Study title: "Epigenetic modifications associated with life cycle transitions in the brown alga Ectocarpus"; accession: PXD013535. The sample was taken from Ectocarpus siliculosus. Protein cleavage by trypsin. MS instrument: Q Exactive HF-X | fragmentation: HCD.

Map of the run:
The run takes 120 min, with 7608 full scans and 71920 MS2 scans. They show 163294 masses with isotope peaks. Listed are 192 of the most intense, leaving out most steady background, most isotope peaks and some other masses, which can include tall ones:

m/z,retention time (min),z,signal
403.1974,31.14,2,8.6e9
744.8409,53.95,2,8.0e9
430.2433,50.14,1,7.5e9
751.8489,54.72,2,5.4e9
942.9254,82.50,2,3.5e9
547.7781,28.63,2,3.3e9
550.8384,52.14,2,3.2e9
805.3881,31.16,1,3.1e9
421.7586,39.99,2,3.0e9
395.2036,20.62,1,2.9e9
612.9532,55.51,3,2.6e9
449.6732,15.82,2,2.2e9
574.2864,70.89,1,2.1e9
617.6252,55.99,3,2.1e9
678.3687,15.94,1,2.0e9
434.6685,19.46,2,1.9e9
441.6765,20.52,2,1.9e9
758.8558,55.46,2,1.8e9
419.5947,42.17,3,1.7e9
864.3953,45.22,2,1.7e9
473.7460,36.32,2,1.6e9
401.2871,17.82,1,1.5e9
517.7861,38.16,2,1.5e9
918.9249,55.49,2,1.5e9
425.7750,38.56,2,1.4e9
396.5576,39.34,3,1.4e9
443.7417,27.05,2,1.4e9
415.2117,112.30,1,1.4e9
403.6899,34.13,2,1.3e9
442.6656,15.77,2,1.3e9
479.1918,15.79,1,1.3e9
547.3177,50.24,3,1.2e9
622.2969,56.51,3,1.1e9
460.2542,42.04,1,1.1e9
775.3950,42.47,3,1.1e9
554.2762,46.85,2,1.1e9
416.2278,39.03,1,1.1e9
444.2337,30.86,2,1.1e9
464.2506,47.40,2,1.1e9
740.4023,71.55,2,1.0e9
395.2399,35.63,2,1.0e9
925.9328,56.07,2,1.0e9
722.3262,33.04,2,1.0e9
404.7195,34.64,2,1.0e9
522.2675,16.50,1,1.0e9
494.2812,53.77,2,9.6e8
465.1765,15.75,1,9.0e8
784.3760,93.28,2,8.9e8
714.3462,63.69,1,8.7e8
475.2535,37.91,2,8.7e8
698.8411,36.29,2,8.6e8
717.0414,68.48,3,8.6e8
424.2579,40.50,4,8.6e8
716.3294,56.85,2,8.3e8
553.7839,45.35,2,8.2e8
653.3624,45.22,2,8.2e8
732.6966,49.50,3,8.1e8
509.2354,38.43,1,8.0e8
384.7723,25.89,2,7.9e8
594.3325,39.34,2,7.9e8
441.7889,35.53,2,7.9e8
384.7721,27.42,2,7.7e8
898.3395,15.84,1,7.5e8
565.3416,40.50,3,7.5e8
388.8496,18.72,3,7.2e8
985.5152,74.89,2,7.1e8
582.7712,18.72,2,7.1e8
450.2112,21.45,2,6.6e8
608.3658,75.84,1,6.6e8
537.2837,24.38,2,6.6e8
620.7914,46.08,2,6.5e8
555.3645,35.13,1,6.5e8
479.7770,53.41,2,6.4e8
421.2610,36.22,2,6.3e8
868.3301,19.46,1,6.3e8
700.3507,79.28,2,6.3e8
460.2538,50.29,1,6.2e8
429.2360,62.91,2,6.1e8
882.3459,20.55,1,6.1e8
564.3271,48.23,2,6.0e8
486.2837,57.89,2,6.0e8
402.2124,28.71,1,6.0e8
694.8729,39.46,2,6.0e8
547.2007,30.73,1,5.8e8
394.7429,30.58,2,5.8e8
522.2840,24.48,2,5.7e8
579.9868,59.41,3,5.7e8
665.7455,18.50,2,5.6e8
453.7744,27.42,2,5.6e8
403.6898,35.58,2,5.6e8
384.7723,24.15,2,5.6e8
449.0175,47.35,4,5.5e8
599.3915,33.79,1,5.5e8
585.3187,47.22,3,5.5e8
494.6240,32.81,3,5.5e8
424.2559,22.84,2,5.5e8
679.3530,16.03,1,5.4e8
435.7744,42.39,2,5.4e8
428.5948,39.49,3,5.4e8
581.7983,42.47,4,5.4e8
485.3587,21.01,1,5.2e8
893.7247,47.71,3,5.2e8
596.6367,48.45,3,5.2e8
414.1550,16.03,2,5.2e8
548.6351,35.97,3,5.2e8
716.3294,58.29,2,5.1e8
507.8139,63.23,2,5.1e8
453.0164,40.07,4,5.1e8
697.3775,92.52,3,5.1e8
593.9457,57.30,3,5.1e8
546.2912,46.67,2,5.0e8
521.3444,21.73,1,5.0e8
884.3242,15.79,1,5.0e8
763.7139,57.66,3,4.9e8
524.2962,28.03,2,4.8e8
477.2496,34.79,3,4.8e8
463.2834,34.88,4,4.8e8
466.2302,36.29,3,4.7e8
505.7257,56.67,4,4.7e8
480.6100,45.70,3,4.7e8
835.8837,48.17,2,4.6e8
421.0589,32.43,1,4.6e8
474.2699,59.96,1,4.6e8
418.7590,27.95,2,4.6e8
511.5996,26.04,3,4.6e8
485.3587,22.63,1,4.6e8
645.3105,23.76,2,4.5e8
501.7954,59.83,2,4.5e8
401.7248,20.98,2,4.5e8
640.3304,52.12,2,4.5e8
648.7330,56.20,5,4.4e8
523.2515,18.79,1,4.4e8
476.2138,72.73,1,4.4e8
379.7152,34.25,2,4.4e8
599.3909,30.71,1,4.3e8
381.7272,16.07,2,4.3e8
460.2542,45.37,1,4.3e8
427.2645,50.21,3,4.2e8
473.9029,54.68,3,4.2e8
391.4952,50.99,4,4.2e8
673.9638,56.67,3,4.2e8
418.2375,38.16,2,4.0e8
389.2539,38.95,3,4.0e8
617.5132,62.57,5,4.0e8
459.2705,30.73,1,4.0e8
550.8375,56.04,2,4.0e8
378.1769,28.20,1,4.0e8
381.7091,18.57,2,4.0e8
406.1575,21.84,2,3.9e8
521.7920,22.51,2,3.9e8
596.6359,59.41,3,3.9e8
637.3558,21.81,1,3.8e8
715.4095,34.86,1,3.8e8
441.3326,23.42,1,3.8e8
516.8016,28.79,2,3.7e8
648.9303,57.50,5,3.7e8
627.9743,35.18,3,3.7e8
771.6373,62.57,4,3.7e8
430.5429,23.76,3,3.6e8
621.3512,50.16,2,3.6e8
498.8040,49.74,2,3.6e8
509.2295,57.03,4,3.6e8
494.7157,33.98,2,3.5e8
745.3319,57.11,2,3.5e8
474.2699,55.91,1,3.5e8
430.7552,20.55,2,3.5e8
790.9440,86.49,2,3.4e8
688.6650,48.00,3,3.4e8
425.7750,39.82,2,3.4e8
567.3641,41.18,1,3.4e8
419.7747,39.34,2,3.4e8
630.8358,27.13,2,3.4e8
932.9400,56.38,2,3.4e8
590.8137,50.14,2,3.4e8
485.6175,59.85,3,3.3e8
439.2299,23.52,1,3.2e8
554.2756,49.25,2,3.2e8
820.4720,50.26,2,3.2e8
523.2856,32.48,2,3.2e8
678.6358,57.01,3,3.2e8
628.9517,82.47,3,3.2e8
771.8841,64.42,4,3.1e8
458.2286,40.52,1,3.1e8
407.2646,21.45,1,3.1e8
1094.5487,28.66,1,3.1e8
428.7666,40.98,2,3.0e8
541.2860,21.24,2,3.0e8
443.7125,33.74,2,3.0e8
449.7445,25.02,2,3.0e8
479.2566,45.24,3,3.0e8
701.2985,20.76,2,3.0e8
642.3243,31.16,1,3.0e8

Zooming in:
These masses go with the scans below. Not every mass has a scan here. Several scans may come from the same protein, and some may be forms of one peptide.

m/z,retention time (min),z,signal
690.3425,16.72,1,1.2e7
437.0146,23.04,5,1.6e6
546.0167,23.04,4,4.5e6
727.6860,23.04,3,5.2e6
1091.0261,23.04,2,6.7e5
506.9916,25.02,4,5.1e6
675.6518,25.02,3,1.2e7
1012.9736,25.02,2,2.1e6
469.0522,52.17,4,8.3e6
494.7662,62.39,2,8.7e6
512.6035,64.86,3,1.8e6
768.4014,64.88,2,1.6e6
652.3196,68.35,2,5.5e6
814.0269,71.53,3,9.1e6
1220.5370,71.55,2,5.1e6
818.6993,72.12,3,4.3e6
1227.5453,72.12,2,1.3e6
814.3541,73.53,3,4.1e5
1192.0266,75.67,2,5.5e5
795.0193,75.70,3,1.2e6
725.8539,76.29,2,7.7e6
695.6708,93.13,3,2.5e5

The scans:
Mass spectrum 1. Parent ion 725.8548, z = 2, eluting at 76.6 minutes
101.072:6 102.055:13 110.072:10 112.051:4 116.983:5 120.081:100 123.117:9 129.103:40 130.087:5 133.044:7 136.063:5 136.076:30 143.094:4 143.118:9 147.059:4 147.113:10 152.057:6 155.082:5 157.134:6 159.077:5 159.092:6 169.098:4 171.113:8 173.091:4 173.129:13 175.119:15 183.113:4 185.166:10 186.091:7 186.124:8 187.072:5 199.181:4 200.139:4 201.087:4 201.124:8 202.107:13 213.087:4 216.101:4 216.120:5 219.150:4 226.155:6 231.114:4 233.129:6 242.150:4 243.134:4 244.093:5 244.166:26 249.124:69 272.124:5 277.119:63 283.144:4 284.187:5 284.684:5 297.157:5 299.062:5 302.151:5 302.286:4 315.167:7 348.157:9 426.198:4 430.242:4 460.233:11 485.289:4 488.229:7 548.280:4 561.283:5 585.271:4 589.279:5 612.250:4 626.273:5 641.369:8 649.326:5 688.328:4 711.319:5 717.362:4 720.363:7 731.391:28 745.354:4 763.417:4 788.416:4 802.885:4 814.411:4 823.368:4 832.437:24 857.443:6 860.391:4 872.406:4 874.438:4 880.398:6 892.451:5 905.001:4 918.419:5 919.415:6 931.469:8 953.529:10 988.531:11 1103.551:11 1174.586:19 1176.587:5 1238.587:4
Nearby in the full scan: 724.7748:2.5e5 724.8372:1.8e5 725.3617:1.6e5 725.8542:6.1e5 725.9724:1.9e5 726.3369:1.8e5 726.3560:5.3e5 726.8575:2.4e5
Putative IDs:
1. FEADGVTPFGWPK (0.99)
Source protein: Glutamine synthetase (Esi_0188_0004, D7FPA6)
Ion assignments: immonium F at 120.081 | a2+ at 249.124 | b2+ at 277.119 | y1-H2O+ at 129.103 | y6+ at 731.391 | y2+ at 244.166 | y7+ at 832.437 | y11+ at 1174.586 | immonium E at 102.055 | int VT-CO at 173.129 | y9+ at 988.531 | y10+ at 1103.551 | y1+ at 147.113 | b3+ at 348.157 | int VT at 201.124 | int PFGW at 488.229 | y2-H2O+ at 226.155 | immonium W at 159.092 | y1-NH3+ at 130.087 | int AD at 187.072 | int AD-CO at 159.077 | int ADG at 244.093 | int PFG at 302.151 | int DGV at 272.124 | y3+ at 430.242 | int EA at 201.087 | int VT-H2O at 183.113 | int EA-CO at 173.091

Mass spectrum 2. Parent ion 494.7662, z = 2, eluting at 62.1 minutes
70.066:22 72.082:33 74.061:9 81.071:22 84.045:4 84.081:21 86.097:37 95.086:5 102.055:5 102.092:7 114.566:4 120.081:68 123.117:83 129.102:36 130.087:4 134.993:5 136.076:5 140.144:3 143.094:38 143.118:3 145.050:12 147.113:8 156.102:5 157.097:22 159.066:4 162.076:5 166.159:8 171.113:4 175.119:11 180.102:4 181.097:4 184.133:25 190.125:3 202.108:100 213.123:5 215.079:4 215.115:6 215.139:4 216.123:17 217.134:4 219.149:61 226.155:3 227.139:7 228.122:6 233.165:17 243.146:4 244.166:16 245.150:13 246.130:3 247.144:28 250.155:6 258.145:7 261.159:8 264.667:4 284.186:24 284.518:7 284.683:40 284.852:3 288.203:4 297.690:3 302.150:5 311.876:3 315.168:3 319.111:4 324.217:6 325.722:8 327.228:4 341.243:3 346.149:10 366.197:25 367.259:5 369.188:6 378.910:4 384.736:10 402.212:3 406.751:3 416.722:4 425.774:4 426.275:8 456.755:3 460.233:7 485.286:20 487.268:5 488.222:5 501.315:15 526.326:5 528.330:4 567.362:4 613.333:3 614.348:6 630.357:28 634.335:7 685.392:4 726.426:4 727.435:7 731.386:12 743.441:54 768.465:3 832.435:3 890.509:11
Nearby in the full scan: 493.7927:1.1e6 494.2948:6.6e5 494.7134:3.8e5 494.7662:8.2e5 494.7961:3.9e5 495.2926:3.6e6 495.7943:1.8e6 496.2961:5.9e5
Against scan 1, the neutral mass is about 462.18 Da lighter. Recurring here: scan 1's y1+, y2+, y6+ and y7+.
Putative IDs:
1. GVTPFGWPK (0.85)
2. another sequence or form (0.15)
Source protein: Glutamine synthetase (Esi_0188_0004, D7FPA6)
Ion assignments: immonium F at 120.081 | a2+ at 129.102 | immonium V at 72.082 | y6++ at 366.197 | immonium P at 70.066 | b2+ at 157.097 | immonium K-NH3 at 84.081 | y2+ at 244.166 | y6+ at 731.386 | immonium T at 74.061 | y1+ at 147.113 | y5+ at 634.335 | y2-NH3+ at 227.139 | b3+ at 258.145 | y4+ at 487.268 | int PFG at 302.150 | y7++ at 416.722 | y1-NH3+ at 130.087 | y2-H2O+ at 226.155 | y7+ at 832.435

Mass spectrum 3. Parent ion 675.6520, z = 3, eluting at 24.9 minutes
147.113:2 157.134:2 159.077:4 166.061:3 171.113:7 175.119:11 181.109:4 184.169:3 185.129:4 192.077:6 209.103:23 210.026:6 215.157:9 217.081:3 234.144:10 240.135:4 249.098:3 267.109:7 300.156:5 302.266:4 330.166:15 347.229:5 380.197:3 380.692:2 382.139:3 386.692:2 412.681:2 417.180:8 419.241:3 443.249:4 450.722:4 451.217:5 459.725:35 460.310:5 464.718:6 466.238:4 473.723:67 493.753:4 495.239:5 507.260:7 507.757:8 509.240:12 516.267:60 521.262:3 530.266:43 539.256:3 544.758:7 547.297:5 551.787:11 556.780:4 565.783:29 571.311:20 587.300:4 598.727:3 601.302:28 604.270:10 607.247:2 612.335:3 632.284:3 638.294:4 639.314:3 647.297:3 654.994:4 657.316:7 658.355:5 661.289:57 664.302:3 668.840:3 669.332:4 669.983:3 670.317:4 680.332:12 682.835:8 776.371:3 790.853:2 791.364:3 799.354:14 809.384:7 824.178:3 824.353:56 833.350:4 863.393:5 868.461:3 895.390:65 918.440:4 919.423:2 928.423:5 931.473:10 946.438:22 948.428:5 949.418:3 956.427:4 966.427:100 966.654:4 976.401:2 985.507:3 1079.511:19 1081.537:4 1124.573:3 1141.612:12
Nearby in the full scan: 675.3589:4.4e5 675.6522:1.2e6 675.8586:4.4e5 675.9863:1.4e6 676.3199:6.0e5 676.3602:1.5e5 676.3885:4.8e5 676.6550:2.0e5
Putative IDs:
1. LGEKHDEHIAAYGEGNER (0.99)
Source protein: Glutamine synthetase (Esi_0188_0004, D7FPA6)
Ion assignments: y9+ at 966.427 | b8++ at 473.723 | y8+ at 895.390 | y6+ at 661.289 | y7+ at 824.353 | b9++ at 530.266 | b10++ at 565.783 | b11++ at 601.302 | b8+ at 946.438 | y10+ at 1079.511 | y14++ at 799.354 | b6+ at 680.332 | y1+ at 175.119 | y5+ at 604.270 | b12++ at 682.835 | b7+ at 809.384 | int EH at 267.109 | b2+ at 171.113 | b8-H2O++ at 464.718 | b5-H2O+ at 547.297 | y15++ at 863.393 | b3+ at 300.156 | b8-H2O+ at 928.423 | y17++ at 956.427 | prec-NH3+++ isotope at 670.317 | a8+ at 918.440 | b10-H2O++ at 556.780 | int IA at 185.129 | int EH-H2O at 249.098 | y12-H2O++ at 664.302 | int HDE at 382.139 | b9-H2O++ at 521.262 | prec-NH3+++ at 669.983 | b7-H2O+ at 791.364 | y7++ at 412.681 | int IA-CO at 157.134

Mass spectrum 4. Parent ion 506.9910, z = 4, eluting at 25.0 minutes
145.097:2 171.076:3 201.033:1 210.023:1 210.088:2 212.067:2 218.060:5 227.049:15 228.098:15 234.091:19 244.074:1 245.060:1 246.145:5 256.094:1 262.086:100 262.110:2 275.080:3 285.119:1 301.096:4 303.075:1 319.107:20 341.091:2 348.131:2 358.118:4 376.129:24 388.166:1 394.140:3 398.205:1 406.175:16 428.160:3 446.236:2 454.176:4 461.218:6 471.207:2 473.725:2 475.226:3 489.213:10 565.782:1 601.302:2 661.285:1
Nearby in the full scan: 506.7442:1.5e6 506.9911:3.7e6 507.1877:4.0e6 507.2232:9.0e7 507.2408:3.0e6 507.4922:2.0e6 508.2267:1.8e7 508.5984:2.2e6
The same neutral mass as scan 3, at another charge and at about the same time. The peaks in common include scan 3's b8++, b10++, b11++ and y6+.
Putative IDs:
1. LGEKHDEHIAAYGEGNER (0.90)
Source protein: Glutamine synthetase (Esi_0188_0004, D7FPA6)
Ion assignments: y4+ at 475.226 | b11++ at 601.302 | b8++ at 473.725 | b10++ at 565.782 | y6+ at 661.285

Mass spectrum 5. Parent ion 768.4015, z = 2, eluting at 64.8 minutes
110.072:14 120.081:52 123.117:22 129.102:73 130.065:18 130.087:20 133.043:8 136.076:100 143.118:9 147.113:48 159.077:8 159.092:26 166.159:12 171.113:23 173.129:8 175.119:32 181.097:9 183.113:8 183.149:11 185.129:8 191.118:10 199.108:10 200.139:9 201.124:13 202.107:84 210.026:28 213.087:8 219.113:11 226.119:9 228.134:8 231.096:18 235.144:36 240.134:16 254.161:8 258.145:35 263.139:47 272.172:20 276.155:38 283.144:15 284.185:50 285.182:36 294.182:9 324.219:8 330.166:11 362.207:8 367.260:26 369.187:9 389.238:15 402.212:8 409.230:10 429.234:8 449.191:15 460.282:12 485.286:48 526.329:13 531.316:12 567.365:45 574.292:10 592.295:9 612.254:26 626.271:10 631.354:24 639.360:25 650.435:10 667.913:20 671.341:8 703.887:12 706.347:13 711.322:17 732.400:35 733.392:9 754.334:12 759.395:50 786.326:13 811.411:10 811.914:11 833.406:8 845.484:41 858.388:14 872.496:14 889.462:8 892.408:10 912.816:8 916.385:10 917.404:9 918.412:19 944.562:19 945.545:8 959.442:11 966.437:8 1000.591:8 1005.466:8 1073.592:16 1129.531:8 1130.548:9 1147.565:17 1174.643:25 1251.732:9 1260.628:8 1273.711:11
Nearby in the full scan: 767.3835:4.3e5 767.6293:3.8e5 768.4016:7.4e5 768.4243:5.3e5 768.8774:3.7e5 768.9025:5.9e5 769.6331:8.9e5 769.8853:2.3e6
Putative IDs:
1. EEGGYKDIIAAIEK (0.99)
Source protein: Glutamine synthetase (Esi_0188_0004, D7FPA6)
Ion assignments: immonium Y at 136.076 | y1-H2O+ at 129.102 | prec-H2O++ at 759.395 | y1+ at 147.113 | y2+ at 276.155 | y2-H2O+ at 258.145 | y12++ at 639.360 | y1-NH3+ at 130.087 | a2+ at 231.096 | b11+ at 1147.565 | y3+ at 389.238 | y8+ at 872.496 | y4+ at 460.282 | y13++ at 703.887 | y5+ at 531.316 | b11++ at 574.292 | b8+ at 892.408 | b11-NH3+ at 1130.548 | y9+ at 1000.591 | b11-H2O+ at 1129.531 | b12+ at 1260.628
Probably co-isolated: VYVTEVLTGSQAIR (2+), giving y1+ at 175.119 | b2+ at 263.139 | b3+ at 362.207 | b5+ at 592.295 | y6+ at 631.354 | y7+ at 732.400 | y8+ at 845.484 | y10+ at 1073.592 | y11+ at 1174.643 | y12+ at 1273.711

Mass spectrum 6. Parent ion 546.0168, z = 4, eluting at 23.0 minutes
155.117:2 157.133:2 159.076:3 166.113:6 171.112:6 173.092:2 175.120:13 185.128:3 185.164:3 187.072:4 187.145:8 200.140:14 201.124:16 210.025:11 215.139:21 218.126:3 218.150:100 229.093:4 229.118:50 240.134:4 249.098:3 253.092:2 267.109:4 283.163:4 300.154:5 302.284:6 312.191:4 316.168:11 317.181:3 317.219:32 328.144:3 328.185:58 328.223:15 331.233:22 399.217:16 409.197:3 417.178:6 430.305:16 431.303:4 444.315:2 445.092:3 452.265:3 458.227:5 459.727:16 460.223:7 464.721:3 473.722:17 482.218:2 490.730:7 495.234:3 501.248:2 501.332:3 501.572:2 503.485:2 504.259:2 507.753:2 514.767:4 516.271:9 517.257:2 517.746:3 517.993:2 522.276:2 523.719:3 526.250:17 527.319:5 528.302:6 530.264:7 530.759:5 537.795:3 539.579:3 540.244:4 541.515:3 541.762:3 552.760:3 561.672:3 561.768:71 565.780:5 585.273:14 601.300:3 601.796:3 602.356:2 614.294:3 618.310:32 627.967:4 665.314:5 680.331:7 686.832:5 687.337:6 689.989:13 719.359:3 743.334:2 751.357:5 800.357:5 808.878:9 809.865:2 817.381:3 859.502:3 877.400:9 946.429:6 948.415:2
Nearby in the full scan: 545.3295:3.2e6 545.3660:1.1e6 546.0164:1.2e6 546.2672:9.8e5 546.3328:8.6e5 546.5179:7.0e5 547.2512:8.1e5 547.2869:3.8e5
Relative to scan 4, this peptide measures about 156.10 Da heavier. Recurring here: that scan's b8++, b10++ and b11++. Moved by the same mass: that scan's y6+ to 817.381 (y7+ here).
Putative IDs:
1. LGEKHDEHIAAYGEGNERR (0.99)
Source protein: Glutamine synthetase (Esi_0188_0004, D7FPA6)
Ion assignments: y10++ at 561.768 | y11++ at 618.310 | b8++ at 473.722 | y9++ at 526.250 | y15+++ at 585.273 | y1+ at 175.120 | y18+++ at 689.989 | y5++ at 316.168 | y14++ at 808.878 | y15++ at 877.400 | b9++ at 530.264 | b6+ at 680.331 | y8++ at 490.730 | y2++ at 166.113 | b8+ at 946.429 | y12++ isotope at 687.337 | b2+ at 171.112 | y12+++ at 458.227 | b10++ at 565.780 | y13++ at 751.357 | b3+ at 300.154 | y12++ at 686.832 | y7-NH3+ at 800.357 | y16+++ at 627.967 | b5++ at 283.163 | prec-NH3++++ at 541.762 | y7++ at 409.197 | y18++++ at 517.746 | prec-H2O++++ at 541.515 | y10-H2O++ at 552.760 | y5-NH3+ at 614.294 | y14+++ at 539.579 | b11++ isotope at 601.796 | y7+ at 817.381 | b8-H2O++ at 464.721 | b11++ at 601.300 | y18++++ isotope at 517.993 | y8-NH3++ at 482.218 | y6-NH3+ at 743.334 | y17++++ at 503.485 | y13+++ at 501.248

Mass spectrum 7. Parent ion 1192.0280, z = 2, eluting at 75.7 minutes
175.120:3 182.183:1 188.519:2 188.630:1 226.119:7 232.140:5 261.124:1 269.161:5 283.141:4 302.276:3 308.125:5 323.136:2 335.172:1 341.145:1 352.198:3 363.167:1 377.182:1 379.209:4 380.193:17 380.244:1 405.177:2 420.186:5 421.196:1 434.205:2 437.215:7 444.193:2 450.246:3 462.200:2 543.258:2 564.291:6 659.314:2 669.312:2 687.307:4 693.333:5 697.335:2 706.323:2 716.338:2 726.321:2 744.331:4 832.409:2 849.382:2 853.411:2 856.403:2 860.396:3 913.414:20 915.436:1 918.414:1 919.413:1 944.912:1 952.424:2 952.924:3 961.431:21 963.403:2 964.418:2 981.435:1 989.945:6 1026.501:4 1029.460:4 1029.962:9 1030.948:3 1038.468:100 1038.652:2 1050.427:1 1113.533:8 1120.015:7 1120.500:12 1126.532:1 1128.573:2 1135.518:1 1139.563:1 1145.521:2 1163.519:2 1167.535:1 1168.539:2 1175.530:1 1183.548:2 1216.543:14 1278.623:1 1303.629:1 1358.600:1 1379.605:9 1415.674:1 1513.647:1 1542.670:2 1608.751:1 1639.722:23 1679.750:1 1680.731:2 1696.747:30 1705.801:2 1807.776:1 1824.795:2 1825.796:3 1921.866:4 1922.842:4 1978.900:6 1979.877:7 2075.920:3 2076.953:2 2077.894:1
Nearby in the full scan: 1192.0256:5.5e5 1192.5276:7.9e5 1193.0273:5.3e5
Putative IDs:
1. SGYPGPQGPYYCSIGYENAFGR (0.99)
Source protein: Glutamine synthetase (Esi_0188_0004, D7FPA6)
Ion assignments: y19++ at 1038.468 | y15+ at 1696.747 | y14+ at 1639.722 | y17++ at 961.431 | y8+ at 913.414 | int PGPQ at 380.193 | y11+ at 1216.543 | y19-NH3++ at 1029.962 | y12+ at 1379.605 | y10+ at 1113.533 | int PGPQG at 437.215 | int PQ at 226.119 | y18++ at 989.945 | y5+ at 564.291 | y6+ at 693.333 | b3+ at 308.125 | y2+ at 232.140 | y19-H2O++ at 1029.460 | y3+ at 379.209 | b7+ at 687.307 | int GPQ at 283.141 | y17+ at 1921.866 | y9+ at 1026.501 | b8+ at 744.331 | y17-NH3++ at 952.924 | y4+ at 450.246 | y16+ isotope at 1825.796 | y1+ at 175.120 | y19+ at 2075.920 | a7+ at 659.314 | b8-H2O+ at 726.321 | b5+ at 462.200 | y13+ at 1542.670 | y16+ at 1824.795 | a8+ at 716.338 | int PQGPY at 543.258 | y17-H2O++ at 952.424 | b4+ at 405.177 | int PQGPYY at 706.323 | a5+ at 434.205 | y7+ at 856.403 | b5-H2O+ at 444.193 | y18-NH3++ at 981.435 | y16-NH3+ at 1807.776 | int YP at 261.124 | a4+ at 377.182

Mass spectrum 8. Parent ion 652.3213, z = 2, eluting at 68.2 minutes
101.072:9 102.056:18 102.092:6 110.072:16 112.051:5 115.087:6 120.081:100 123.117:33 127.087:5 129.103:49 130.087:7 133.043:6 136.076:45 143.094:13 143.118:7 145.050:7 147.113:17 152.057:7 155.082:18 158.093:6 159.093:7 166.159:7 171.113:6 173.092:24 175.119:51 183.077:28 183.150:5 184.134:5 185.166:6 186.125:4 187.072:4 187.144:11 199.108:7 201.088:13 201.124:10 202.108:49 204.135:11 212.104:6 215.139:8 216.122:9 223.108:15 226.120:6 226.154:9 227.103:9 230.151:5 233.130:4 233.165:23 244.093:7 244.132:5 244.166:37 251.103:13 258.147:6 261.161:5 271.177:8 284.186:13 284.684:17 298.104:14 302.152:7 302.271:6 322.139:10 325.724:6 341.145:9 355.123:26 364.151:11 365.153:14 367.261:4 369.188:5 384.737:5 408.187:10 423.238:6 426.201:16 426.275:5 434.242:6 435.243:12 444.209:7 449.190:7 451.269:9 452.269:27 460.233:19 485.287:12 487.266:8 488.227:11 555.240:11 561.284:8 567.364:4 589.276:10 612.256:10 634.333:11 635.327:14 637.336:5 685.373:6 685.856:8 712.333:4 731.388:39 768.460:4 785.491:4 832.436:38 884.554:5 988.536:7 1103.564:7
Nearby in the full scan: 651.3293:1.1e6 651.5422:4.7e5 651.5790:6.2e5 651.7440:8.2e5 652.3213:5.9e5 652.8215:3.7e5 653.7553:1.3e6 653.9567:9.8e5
Relative to scan 1, this peptide measures about 147.07 Da lighter. Recurring here: scan 1's y1+, y2+, y6+, y7+, y9+ and y10+. Shifted by that mass: that scan's b3+ to 201.088 (b2+ here).
Putative IDs:
1. EADGVTPFGWPK (0.99)
Source protein: Glutamine synthetase (Esi_0188_0004, D7FPA6)
Ion assignments: immonium F at 120.081 | y1-H2O+ at 129.103 | y6+ at 731.388 | y7+ at 832.436 | y2+ at 244.166 | b2-H2O+ at 183.077 | b4-H2O+ at 355.123 | a2+ at 173.092 | a1+ at 102.056 | y1+ at 147.113 | b3-H2O+ at 298.104 | b2+ at 201.088 | y5+ at 634.333 | b6-H2O+ at 555.240 | int PFGW at 488.227 | y2-H2O+ at 226.154 | y4+ at 487.266 | y10+ at 1103.564 | immonium W at 159.093 | y1-NH3+ at 130.087 | int PFG at 302.152 | y9+ at 988.536 | int ADG at 244.093 | int GVT at 258.147

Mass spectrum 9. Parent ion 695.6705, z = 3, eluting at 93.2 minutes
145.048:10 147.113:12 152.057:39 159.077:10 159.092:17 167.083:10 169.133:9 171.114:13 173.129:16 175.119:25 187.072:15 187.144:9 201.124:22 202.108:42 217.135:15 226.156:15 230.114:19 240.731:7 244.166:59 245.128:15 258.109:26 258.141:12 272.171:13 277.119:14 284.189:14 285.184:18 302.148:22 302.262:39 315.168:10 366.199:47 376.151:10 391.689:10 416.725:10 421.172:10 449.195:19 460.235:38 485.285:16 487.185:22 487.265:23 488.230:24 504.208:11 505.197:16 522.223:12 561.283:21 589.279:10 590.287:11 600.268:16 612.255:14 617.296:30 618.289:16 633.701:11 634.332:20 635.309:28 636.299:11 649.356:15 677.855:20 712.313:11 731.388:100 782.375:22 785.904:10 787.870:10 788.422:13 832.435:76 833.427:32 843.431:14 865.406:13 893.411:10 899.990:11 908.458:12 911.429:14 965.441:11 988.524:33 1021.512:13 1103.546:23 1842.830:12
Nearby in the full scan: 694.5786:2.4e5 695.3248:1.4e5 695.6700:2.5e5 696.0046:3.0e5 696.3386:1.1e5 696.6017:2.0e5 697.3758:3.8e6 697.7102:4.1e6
Against scan 1, this peptide measures about 634.29 Da heavier. Recurring here: that scan's y1+, y2+, y6+, y7+, y9+ and y10+. Moved by the same mass: that scan's b2+ to 911.429 (b7+ here).
Putative IDs:
1. QEYTLFEADGVTPFGWPK (0.99)
Source protein: Glutamine synthetase (Esi_0188_0004, D7FPA6)
Ion assignments: y6+ at 731.388 | y7+ at 832.435 | y2+ at 244.166 | y6++ at 366.199 | y9+ at 988.524 | b5-H2O+ at 617.296 | b5+ at 635.309 | b2+ at 258.109 | int PFGW at 488.230 | y4+ at 487.265 | y10+ at 1103.546 | int VT at 201.124 | b6+ at 782.375 | int PFG at 302.148 | y5+ at 634.332 | a2+ at 230.114 | immonium W at 159.092 | int VT-CO at 173.129 | b4-NH3+ at 505.197 | int PF-CO at 217.135 | y2-H2O+ at 226.156 | int AD at 187.072 | int PF at 245.128 | int FE at 277.119 | b7+ at 911.429 | y1+ at 147.113 | b4+ at 522.223 | b4-H2O+ at 504.208 | b8-NH3+ at 965.441 | b7-H2O+ at 893.411 | int AD-CO at 159.077 | b3+ at 421.172 | y7++ at 416.725

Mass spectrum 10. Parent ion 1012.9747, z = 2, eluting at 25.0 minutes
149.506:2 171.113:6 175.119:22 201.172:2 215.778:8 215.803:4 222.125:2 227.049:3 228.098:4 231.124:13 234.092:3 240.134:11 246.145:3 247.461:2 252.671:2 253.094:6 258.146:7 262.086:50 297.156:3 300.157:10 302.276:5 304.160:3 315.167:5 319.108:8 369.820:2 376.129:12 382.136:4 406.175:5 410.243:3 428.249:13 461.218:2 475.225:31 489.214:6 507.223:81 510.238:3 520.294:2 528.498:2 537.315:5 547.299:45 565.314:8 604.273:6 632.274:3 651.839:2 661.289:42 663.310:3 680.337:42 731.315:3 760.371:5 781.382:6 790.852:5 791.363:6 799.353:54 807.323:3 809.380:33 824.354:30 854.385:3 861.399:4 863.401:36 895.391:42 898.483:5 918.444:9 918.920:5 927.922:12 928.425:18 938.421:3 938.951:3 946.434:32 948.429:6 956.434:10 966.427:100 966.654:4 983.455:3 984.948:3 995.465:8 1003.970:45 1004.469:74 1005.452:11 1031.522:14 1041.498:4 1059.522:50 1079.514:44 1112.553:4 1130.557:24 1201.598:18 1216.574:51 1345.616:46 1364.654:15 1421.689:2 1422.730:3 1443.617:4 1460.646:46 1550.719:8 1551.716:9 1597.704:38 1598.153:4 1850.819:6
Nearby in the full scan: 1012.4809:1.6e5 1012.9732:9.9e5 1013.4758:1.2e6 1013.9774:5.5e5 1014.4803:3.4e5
Same neutral mass as scan 3, in a different charge state and at about the same time. Recurring here: that scan's y6+, y7+, y8+, y9+, y10+, y14++, y15++ and y17++.
Putative IDs:
1. LGEKHDEHIAAYGEGNER (0.99)
Source protein: Glutamine synthetase (Esi_0188_0004, D7FPA6)
Ion assignments: y9+ at 966.427 | prec-NH3++ at 1004.469 | y14++ at 799.353 | y11+ at 1216.574 | b9+ at 1059.522 | y12+ at 1345.616 | y13+ at 1460.646 | b5-H2O+ at 547.299 | prec-H2O++ at 1003.970 | y10+ at 1079.514 | y6+ at 661.289 | y8+ at 895.391 | b6+ at 680.337 | y14+ at 1597.704 | y15++ at 863.401 | b7+ at 809.380 | b8+ at 946.434 | y4+ at 475.225 | y7+ at 824.354 | b10+ at 1130.557 | y1+ at 175.119 | b11+ at 1201.598 | b8-H2O+ at 928.425 | b12+ at 1364.654 | a9+ at 1031.522 | b4+ at 428.249 | y16++ at 927.922 | int EK-H2O at 240.134 | b3+ at 300.157 | y17++ at 956.434 | b14+ isotope at 1551.716 | a8+ at 918.444 | b14+ at 1550.719 | b5+ at 565.314 | int EK at 258.146 | b2+ at 171.113 | y5+ at 604.273 | b17+ at 1850.819 | int HD at 253.094 | b7-H2O+ at 791.363 | y9-H2O+ at 948.429 | a7+ at 781.382 | a5+ at 537.315 | y16-H2O++ at 918.920 | int GEK at 315.167 | y13-NH3+ at 1443.617 | int HDE at 382.136 | b16++ at 861.399 | b10-H2O+ at 1112.553 | y2+ at 304.160 | int GEK-H2O at 297.156 | y7-NH3+ at 807.323 | b6-NH3+ at 663.310 | b4-H2O+ at 410.243 | b13+ at 1421.689

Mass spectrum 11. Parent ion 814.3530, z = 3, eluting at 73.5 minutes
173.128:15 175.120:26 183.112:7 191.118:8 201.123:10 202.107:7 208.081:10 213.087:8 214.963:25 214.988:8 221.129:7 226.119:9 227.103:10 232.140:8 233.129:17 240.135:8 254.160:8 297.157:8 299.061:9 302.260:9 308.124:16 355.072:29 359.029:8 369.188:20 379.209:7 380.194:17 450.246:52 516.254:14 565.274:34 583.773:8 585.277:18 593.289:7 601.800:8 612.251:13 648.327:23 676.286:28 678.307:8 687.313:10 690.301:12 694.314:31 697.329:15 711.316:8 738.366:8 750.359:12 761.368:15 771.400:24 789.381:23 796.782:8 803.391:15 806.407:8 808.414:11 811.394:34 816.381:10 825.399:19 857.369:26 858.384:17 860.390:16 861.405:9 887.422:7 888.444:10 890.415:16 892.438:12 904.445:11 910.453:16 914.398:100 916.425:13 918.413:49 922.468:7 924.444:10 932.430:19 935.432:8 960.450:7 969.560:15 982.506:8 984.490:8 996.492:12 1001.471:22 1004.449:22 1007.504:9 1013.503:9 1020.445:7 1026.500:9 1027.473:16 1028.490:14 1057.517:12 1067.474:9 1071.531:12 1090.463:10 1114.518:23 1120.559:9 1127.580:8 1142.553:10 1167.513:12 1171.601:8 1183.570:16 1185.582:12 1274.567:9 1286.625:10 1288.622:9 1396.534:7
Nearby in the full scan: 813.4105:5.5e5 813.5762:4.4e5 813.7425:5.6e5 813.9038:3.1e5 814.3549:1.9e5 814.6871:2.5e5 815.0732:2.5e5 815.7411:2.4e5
Relative to scan 7, the neutral mass is about 58.00 Da heavier. The peaks in common include that scan's b3+, b7+, y1+, y2+, y3+ and y4+. Moved by the same mass, divided by the ion's charge: scan 7's y7+ to 914.398 (y8+ here), y11+ to 1274.567, y19++ to 1067.474.
Putative IDs:
1. SGYPGPQGPYYC[+57.0215]SIGYEN[+0.9840]AFGR (0.99)
Source protein: Glutamine synthetase (Esi_0188_0004, D7FPA6)
Ion assignments: y8+ at 914.398 | y4+ at 450.246 | y5+ at 565.274 | y6+ at 694.314 | y7+ at 857.369 | y1+ at 175.120 | y10+ at 1114.518 | b10+ at 1004.449 | int PGPQ at 380.194 | y9+ at 1027.473 | b3+ at 308.124 | b11+ at 1167.513 | b7+ at 687.313 | y11+ at 1274.567 | y19++ at 1067.474 | y2+ at 232.140 | y3+ at 379.209

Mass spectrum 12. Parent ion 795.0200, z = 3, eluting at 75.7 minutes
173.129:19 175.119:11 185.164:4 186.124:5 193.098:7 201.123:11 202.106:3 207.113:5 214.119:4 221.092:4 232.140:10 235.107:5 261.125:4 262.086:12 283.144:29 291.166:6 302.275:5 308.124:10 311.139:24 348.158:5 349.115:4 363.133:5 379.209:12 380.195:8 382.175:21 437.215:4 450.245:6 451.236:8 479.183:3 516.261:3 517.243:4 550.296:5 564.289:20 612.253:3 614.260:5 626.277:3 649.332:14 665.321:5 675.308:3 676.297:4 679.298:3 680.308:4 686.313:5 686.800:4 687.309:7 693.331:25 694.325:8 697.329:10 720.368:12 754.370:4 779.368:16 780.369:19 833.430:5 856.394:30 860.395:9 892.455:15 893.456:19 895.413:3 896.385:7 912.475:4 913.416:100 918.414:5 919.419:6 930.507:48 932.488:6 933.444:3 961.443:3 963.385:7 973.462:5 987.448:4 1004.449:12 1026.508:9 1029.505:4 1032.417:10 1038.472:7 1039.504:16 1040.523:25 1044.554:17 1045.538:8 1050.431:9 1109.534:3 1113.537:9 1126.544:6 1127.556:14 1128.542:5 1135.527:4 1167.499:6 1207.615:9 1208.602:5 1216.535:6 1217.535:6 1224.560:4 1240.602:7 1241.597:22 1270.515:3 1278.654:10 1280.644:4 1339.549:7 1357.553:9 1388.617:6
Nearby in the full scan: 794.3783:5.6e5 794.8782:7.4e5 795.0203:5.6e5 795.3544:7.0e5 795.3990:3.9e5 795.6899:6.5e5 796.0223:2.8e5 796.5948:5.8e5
The same neutral mass as scan 7, at another charge and at about the same time. Recurring here: scan 7's y5+, y6+, y7+, y8+, y9+, y10+, y11+ and y19++.
Putative IDs:
1. SGYPGPQGPYYCSIGYENAFGR (0.99)
Source protein: Glutamine synthetase (Esi_0188_0004, D7FPA6)
Ion assignments: y8+ at 913.416 | y7+ at 856.394 | y6+ at 693.331 | y5+ at 564.289 | y3+ at 379.209 | b10+ at 1004.449 | y1+ at 175.119 | b3+ at 308.124 | y2+ at 232.140 | y9+ at 1026.508 | y10+ at 1113.537 | b13+ at 1357.553 | int PGPQ at 380.195 | b7+ at 687.309 | b13-H2O+ at 1339.549 | y8-NH3+ at 896.385 | y19++ at 1038.472 | y11+ isotope at 1217.535 | y11+ at 1216.535 | y4+ at 450.245 | b11+ at 1167.499 | int PGPQG at 437.215 | y8-H2O+ at 895.413 | b12+ at 1270.515

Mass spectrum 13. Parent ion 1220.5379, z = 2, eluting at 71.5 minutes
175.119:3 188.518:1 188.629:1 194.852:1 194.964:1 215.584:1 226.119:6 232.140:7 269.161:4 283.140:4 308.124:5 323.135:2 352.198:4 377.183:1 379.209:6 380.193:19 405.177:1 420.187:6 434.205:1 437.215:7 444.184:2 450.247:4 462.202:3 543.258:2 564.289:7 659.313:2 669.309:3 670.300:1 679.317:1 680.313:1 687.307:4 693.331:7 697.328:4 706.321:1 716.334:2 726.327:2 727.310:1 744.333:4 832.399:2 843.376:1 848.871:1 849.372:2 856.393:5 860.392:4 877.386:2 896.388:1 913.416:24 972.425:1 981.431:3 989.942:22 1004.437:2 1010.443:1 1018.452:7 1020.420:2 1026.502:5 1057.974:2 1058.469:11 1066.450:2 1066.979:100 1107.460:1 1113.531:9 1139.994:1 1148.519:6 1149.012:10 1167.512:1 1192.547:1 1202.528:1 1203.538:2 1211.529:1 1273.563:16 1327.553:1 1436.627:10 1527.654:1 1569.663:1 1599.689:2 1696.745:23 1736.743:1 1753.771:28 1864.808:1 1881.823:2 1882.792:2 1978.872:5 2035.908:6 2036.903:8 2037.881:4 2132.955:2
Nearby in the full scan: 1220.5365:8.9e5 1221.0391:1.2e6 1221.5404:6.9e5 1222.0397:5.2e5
Compared with scan 7, this peptide measures about 57.02 Da heavier. Recurring here: that scan's y3+, y4+, y5+, y6+, y7+, y8+, y9+ and y10+. Shifted by that mass: scan 7's y11+ to 1273.563, y12+ to 1436.627, y13+ to 1599.689, y14+ to 1696.745, y15+ to 1753.771.
Putative IDs:
1. SGYPGPQGPYYC[+57.0215]SIGYENAFGR (0.99)
Source protein: Glutamine synthetase (Esi_0188_0004, D7FPA6)
Ion assignments: y19++ at 1066.979 | y15+ at 1753.771 | y8+ at 913.416 | y14+ at 1696.745 | y17++ at 989.942 | int PGPQ at 380.193 | y11+ at 1273.563 | y19-NH3++ at 1058.469 | y12+ at 1436.627 | y20++ isotope at 1149.012 | y10+ at 1113.531 | y18+ isotope at 2036.903 | y6+ at 693.331 | y2+ at 232.140 | y5+ at 564.289 | int PGPQG at 437.215 | y18++ at 1018.452 | y3+ at 379.209 | int PQ at 226.119 | y20++ at 1148.519 | y18+ at 2035.908 | y9+ at 1026.502 | b3+ at 308.124 | y7+ at 856.393 | y17+ at 1978.872 | b7+ at 687.307 | y4+ at 450.247 | b8+ at 744.333 | int GPQ at 283.140 | y17-NH3++ at 981.431 | y1+ at 175.119 | b5+ at 462.202 | y15++ at 877.386 | y16+ at 1881.823 | a7+ at 659.313 | a8+ at 716.334 | y13+ at 1599.689 | b8-H2O+ at 726.327 | y19+ at 2132.955 | y19-H2O++ at 1057.974 | b5-H2O+ at 444.184 | y14++ isotope at 849.372 | int PQGPY at 543.258 | b4+ at 405.177 | y16-NH3+ at 1864.808 | a5+ at 434.205 | b11+ at 1167.512 | y14++ at 848.871 | a4+ at 377.183 | int PQGPYY at 706.321 | prec-H2O++ at 1211.529 | y15-NH3+ at 1736.743 | b8-NH3+ at 727.310 | y8-NH3+ at 896.388 | b14+ at 1527.654 | y20-NH3++ at 1139.994 | b12+ at 1327.553

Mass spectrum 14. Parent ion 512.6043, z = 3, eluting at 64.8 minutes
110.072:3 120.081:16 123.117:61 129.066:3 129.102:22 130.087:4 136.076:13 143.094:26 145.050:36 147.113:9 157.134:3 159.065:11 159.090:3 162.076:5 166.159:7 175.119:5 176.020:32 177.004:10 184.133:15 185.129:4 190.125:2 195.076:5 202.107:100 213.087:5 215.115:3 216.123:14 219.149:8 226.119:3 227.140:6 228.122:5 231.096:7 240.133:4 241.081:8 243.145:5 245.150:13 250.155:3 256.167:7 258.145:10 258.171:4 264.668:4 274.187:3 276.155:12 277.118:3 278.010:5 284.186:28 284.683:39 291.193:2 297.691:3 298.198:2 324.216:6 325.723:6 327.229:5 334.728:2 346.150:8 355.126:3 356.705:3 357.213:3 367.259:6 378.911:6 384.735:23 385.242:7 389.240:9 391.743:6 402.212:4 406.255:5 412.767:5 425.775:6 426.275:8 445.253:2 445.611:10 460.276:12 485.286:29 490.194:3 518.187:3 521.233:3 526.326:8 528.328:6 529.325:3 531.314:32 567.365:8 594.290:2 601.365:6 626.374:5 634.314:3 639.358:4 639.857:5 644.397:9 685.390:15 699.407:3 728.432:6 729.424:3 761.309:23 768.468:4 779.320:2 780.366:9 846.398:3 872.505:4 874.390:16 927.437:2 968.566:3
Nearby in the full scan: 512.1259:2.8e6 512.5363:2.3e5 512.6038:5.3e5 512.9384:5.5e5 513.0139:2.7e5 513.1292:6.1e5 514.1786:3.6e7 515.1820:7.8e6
The same neutral mass as scan 5, at another charge and at about the same time. Recurring here: that scan's y1+, y2+, y3+, y4+, y5+, y8+ and y12++.
Putative IDs:
1. EEGGYKDIIAAIEK (0.99)
Source protein: Glutamine synthetase (Esi_0188_0004, D7FPA6)
Ion assignments: y5+ at 531.314 | b7-H2O+ at 761.309 | y1-H2O+ at 129.102 | b8-H2O+ at 874.390 | immonium Y at 136.076 | y2+ at 276.155 | y4+ at 460.276 | y2-H2O+ at 258.145 | y1+ at 147.113 | y6+ at 644.397 | y3+ at 389.240 | b2-H2O+ at 241.081 | a2+ at 231.096 | y12++ isotope at 639.857 | y12++ at 639.358 | y1-NH3+ at 130.087 | y8+ at 872.505 | b5-H2O+ at 518.187 | b4-H2O+ at 355.126 | b7+ at 779.320

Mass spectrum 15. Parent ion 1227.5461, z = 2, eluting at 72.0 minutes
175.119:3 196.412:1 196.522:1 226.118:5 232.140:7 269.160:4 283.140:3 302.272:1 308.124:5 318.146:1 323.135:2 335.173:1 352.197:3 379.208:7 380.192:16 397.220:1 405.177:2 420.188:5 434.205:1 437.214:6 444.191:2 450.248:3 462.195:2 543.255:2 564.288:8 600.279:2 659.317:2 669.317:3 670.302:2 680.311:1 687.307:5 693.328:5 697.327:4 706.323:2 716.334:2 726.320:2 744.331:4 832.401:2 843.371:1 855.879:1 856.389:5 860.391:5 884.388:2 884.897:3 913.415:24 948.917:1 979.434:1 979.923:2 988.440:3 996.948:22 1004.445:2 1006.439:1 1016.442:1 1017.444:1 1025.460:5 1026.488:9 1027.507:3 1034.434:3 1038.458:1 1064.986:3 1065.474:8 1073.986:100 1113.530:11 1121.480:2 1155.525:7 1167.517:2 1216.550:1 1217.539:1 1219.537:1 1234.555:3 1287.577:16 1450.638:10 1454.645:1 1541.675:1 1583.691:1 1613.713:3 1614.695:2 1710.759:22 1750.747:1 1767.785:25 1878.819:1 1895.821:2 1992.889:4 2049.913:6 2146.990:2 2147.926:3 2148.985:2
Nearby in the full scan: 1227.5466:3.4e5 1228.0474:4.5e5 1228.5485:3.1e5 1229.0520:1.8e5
Relative to scan 13, this peptide measures about 14.02 Da heavier. The peaks in common include scan 13's b7+, b8+, b11+, y1+, y2+, y3+, y4+ and y5+. Moved by the same mass, divided by the ion's charge: that scan's y11+ to 1287.577, y12+ to 1450.638, y13+ to 1613.713, y14+ to 1710.759, y14++ to 855.879.
Putative IDs:
1. SGYPGPQGPYYC[+57.0215]SIGYE[+14.0157]NAFGR (0.99)
Source protein: Glutamine synthetase (Esi_0188_0004, D7FPA6)
Ion assignments: y19++ at 1073.986 | y15+ at 1767.785 | y17++ at 996.948 | y14+ at 1710.759 | y11+ at 1287.577 | int PGPQ at 380.192 | y12+ at 1450.638 | y19-NH3++ at 1065.474 | y5+ at 564.288 | y2+ at 232.140 | y20++ at 1155.525 | y3+ at 379.208 | y18+ at 2049.913 | int PGPQG at 437.214 | int PQ at 226.118 | y18++ at 1025.460 | b3+ at 308.124 | b7+ at 687.307 | b8+ at 744.331 | y17+ at 1992.889 | int GPQ at 283.140 | y4+ at 450.248 | y1+ at 175.119 | y17-NH3++ at 988.440 | y13+ at 1613.713 | y19-H2O++ at 1064.986 | y15++ isotope at 884.897 | b5+ at 462.195 | a8+ at 716.334 | int PQGPY at 543.255 | y15++ at 884.388 | int PQGPYY at 706.323 | b11+ at 1167.517 | a7+ at 659.317 | b5-H2O+ at 444.191 | b10+ at 1004.445 | b8-H2O+ at 726.320 | y16+ at 1895.821 | b4+ at 405.177 | y16-NH3+ at 1878.819 | int GYP at 318.146 | y14++ at 855.879 | y15-NH3+ at 1750.747 | a5+ at 434.205

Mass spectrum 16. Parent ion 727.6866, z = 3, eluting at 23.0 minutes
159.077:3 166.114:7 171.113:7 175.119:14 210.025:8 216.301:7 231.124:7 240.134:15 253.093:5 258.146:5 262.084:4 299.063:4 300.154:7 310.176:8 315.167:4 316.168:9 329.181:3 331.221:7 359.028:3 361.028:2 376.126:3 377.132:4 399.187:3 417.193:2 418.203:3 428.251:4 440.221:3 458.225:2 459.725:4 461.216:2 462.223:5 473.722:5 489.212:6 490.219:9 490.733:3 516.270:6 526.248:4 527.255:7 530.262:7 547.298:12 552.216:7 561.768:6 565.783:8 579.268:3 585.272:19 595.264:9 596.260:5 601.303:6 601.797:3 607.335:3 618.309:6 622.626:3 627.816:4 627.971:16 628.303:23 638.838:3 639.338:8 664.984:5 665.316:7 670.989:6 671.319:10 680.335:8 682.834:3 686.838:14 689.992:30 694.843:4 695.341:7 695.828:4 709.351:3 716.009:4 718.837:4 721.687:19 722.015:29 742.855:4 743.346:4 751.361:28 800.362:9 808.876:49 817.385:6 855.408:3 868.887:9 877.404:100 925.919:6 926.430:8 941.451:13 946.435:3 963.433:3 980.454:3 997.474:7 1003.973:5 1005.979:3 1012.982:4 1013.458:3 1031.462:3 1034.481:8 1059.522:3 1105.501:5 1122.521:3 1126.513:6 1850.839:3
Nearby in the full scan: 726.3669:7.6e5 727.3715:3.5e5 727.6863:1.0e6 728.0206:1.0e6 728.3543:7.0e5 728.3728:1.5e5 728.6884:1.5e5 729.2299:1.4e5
The same neutral mass as scan 6, in a different charge state and at about the same time. Recurring here: that scan's y10++, y11++, y12++, y13++, y14++, y15++, y16+++ and y18+++.
Putative IDs:
1. LGEKHDEHIAAYGEGNERR (0.99)
Source protein: Glutamine synthetase (Esi_0188_0004, D7FPA6)
Ion assignments: y15++ at 877.404 | y14++ at 808.876 | y18+++ at 689.992 | prec-NH3+++ at 722.015 | y13++ at 751.361 | y16+++ isotope at 628.303 | prec-H2O+++ at 721.687 | y16+++ at 627.971 | int EK-H2O at 240.134 | y1+ at 175.119 | y12++ at 686.838 | y16++ at 941.451 | b5-H2O+ at 547.298 | y17+++ isotope at 671.319 | y15-NH3++ at 868.887 | y5++ at 316.168 | y7-NH3+ at 800.362 | b10++ at 565.783 | b6+ at 680.335 | y18++ at 1034.481 | y2+ at 331.221 | b9++ at 530.262 | y2++ at 166.114 | b2+ at 171.113 | b3+ at 300.154 | y17+++ at 670.989 | y11++ at 618.309 | b11++ at 601.303 | y10++ at 561.768 | y7+ at 817.385 | b17++ at 925.919 | y10-NH3+ at 1105.501 | int EK at 258.146 | int HD at 253.093 | b8++ at 473.722 | b18++ at 1003.973 | b4+ at 428.251 | y9++ at 526.248 | int GEK at 315.167 | y13-NH3++ at 742.855 | y6-NH3+ at 743.346 | b8+ at 946.435 | y8+ at 980.454 | b9+ at 1059.522 | y8-NH3+ at 963.433 | y17++ at 1005.979 | y8++ at 490.733 | y10+ at 1122.521 | b17+ at 1850.839 | b12++ at 682.834
Probably co-isolated: AEKEAAYQASMQK (2+), giving b3+ at 329.181 | b4+ at 458.225 | y7+ at 855.408 | y9+ at 997.474 | y10+ at 1126.513

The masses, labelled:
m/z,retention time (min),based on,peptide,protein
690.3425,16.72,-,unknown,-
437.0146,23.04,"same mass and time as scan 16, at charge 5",LGEKHDEHIAAYGEGNERR,Glutamine synthetase (D7FPA6)
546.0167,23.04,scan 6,LGEKHDEHIAAYGEGNERR,Glutamine synthetase (D7FPA6)
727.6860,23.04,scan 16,LGEKHDEHIAAYGEGNERR,Glutamine synthetase (D7FPA6)
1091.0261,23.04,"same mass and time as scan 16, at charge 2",LGEKHDEHIAAYGEGNERR,Glutamine synthetase (D7FPA6)
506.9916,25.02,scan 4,LGEKHDEHIAAYGEGNER,Glutamine synthetase (D7FPA6)
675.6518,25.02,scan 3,LGEKHDEHIAAYGEGNER,Glutamine synthetase (D7FPA6)
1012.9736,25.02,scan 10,LGEKHDEHIAAYGEGNER,Glutamine synthetase (D7FPA6)
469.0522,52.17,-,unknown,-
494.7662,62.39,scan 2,GVTPFGWPK,Glutamine synthetase (D7FPA6)
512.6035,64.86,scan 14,EEGGYKDIIAAIEK,Glutamine synthetase (D7FPA6)
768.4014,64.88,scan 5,EEGGYKDIIAAIEK,Glutamine synthetase (D7FPA6)
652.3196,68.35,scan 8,EADGVTPFGWPK,Glutamine synthetase (D7FPA6)
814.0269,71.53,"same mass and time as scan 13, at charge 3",SGYPGPQGPYYC[+57.0215]SIGYENAFGR,Glutamine synthetase (D7FPA6)
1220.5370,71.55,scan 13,SGYPGPQGPYYC[+57.0215]SIGYENAFGR,Glutamine synthetase (D7FPA6)
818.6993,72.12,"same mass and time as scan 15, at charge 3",SGYPGPQGPYYC[+57.0215]SIGYE[+14.0157]NAFGR,Glutamine synthetase (D7FPA6)
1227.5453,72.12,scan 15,SGYPGPQGPYYC[+57.0215]SIGYE[+14.0157]NAFGR,Glutamine synthetase (D7FPA6)
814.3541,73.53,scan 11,SGYPGPQGPYYC[+57.0215]SIGYEN[+0.9840]AFGR,Glutamine synthetase (D7FPA6)
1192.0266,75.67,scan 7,SGYPGPQGPYYCSIGYENAFGR,Glutamine synthetase (D7FPA6)
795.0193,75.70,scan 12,SGYPGPQGPYYCSIGYENAFGR,Glutamine synthetase (D7FPA6)
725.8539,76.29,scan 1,FEADGVTPFGWPK,Glutamine synthetase (D7FPA6)
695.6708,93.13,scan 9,QEYTLFEADGVTPFGWPK,Glutamine synthetase (D7FPA6)

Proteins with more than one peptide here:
- Scans 1, 2, 3, 4, 5, 6, 7, 8, 9, 10, 11, 12, 13, 14, 15 and 16: 8 peptides of Glutamine synthetase (Esi_0188_0004, D7FPA6). These scans cover residues 140-179 and 269-301 of its 363 residues.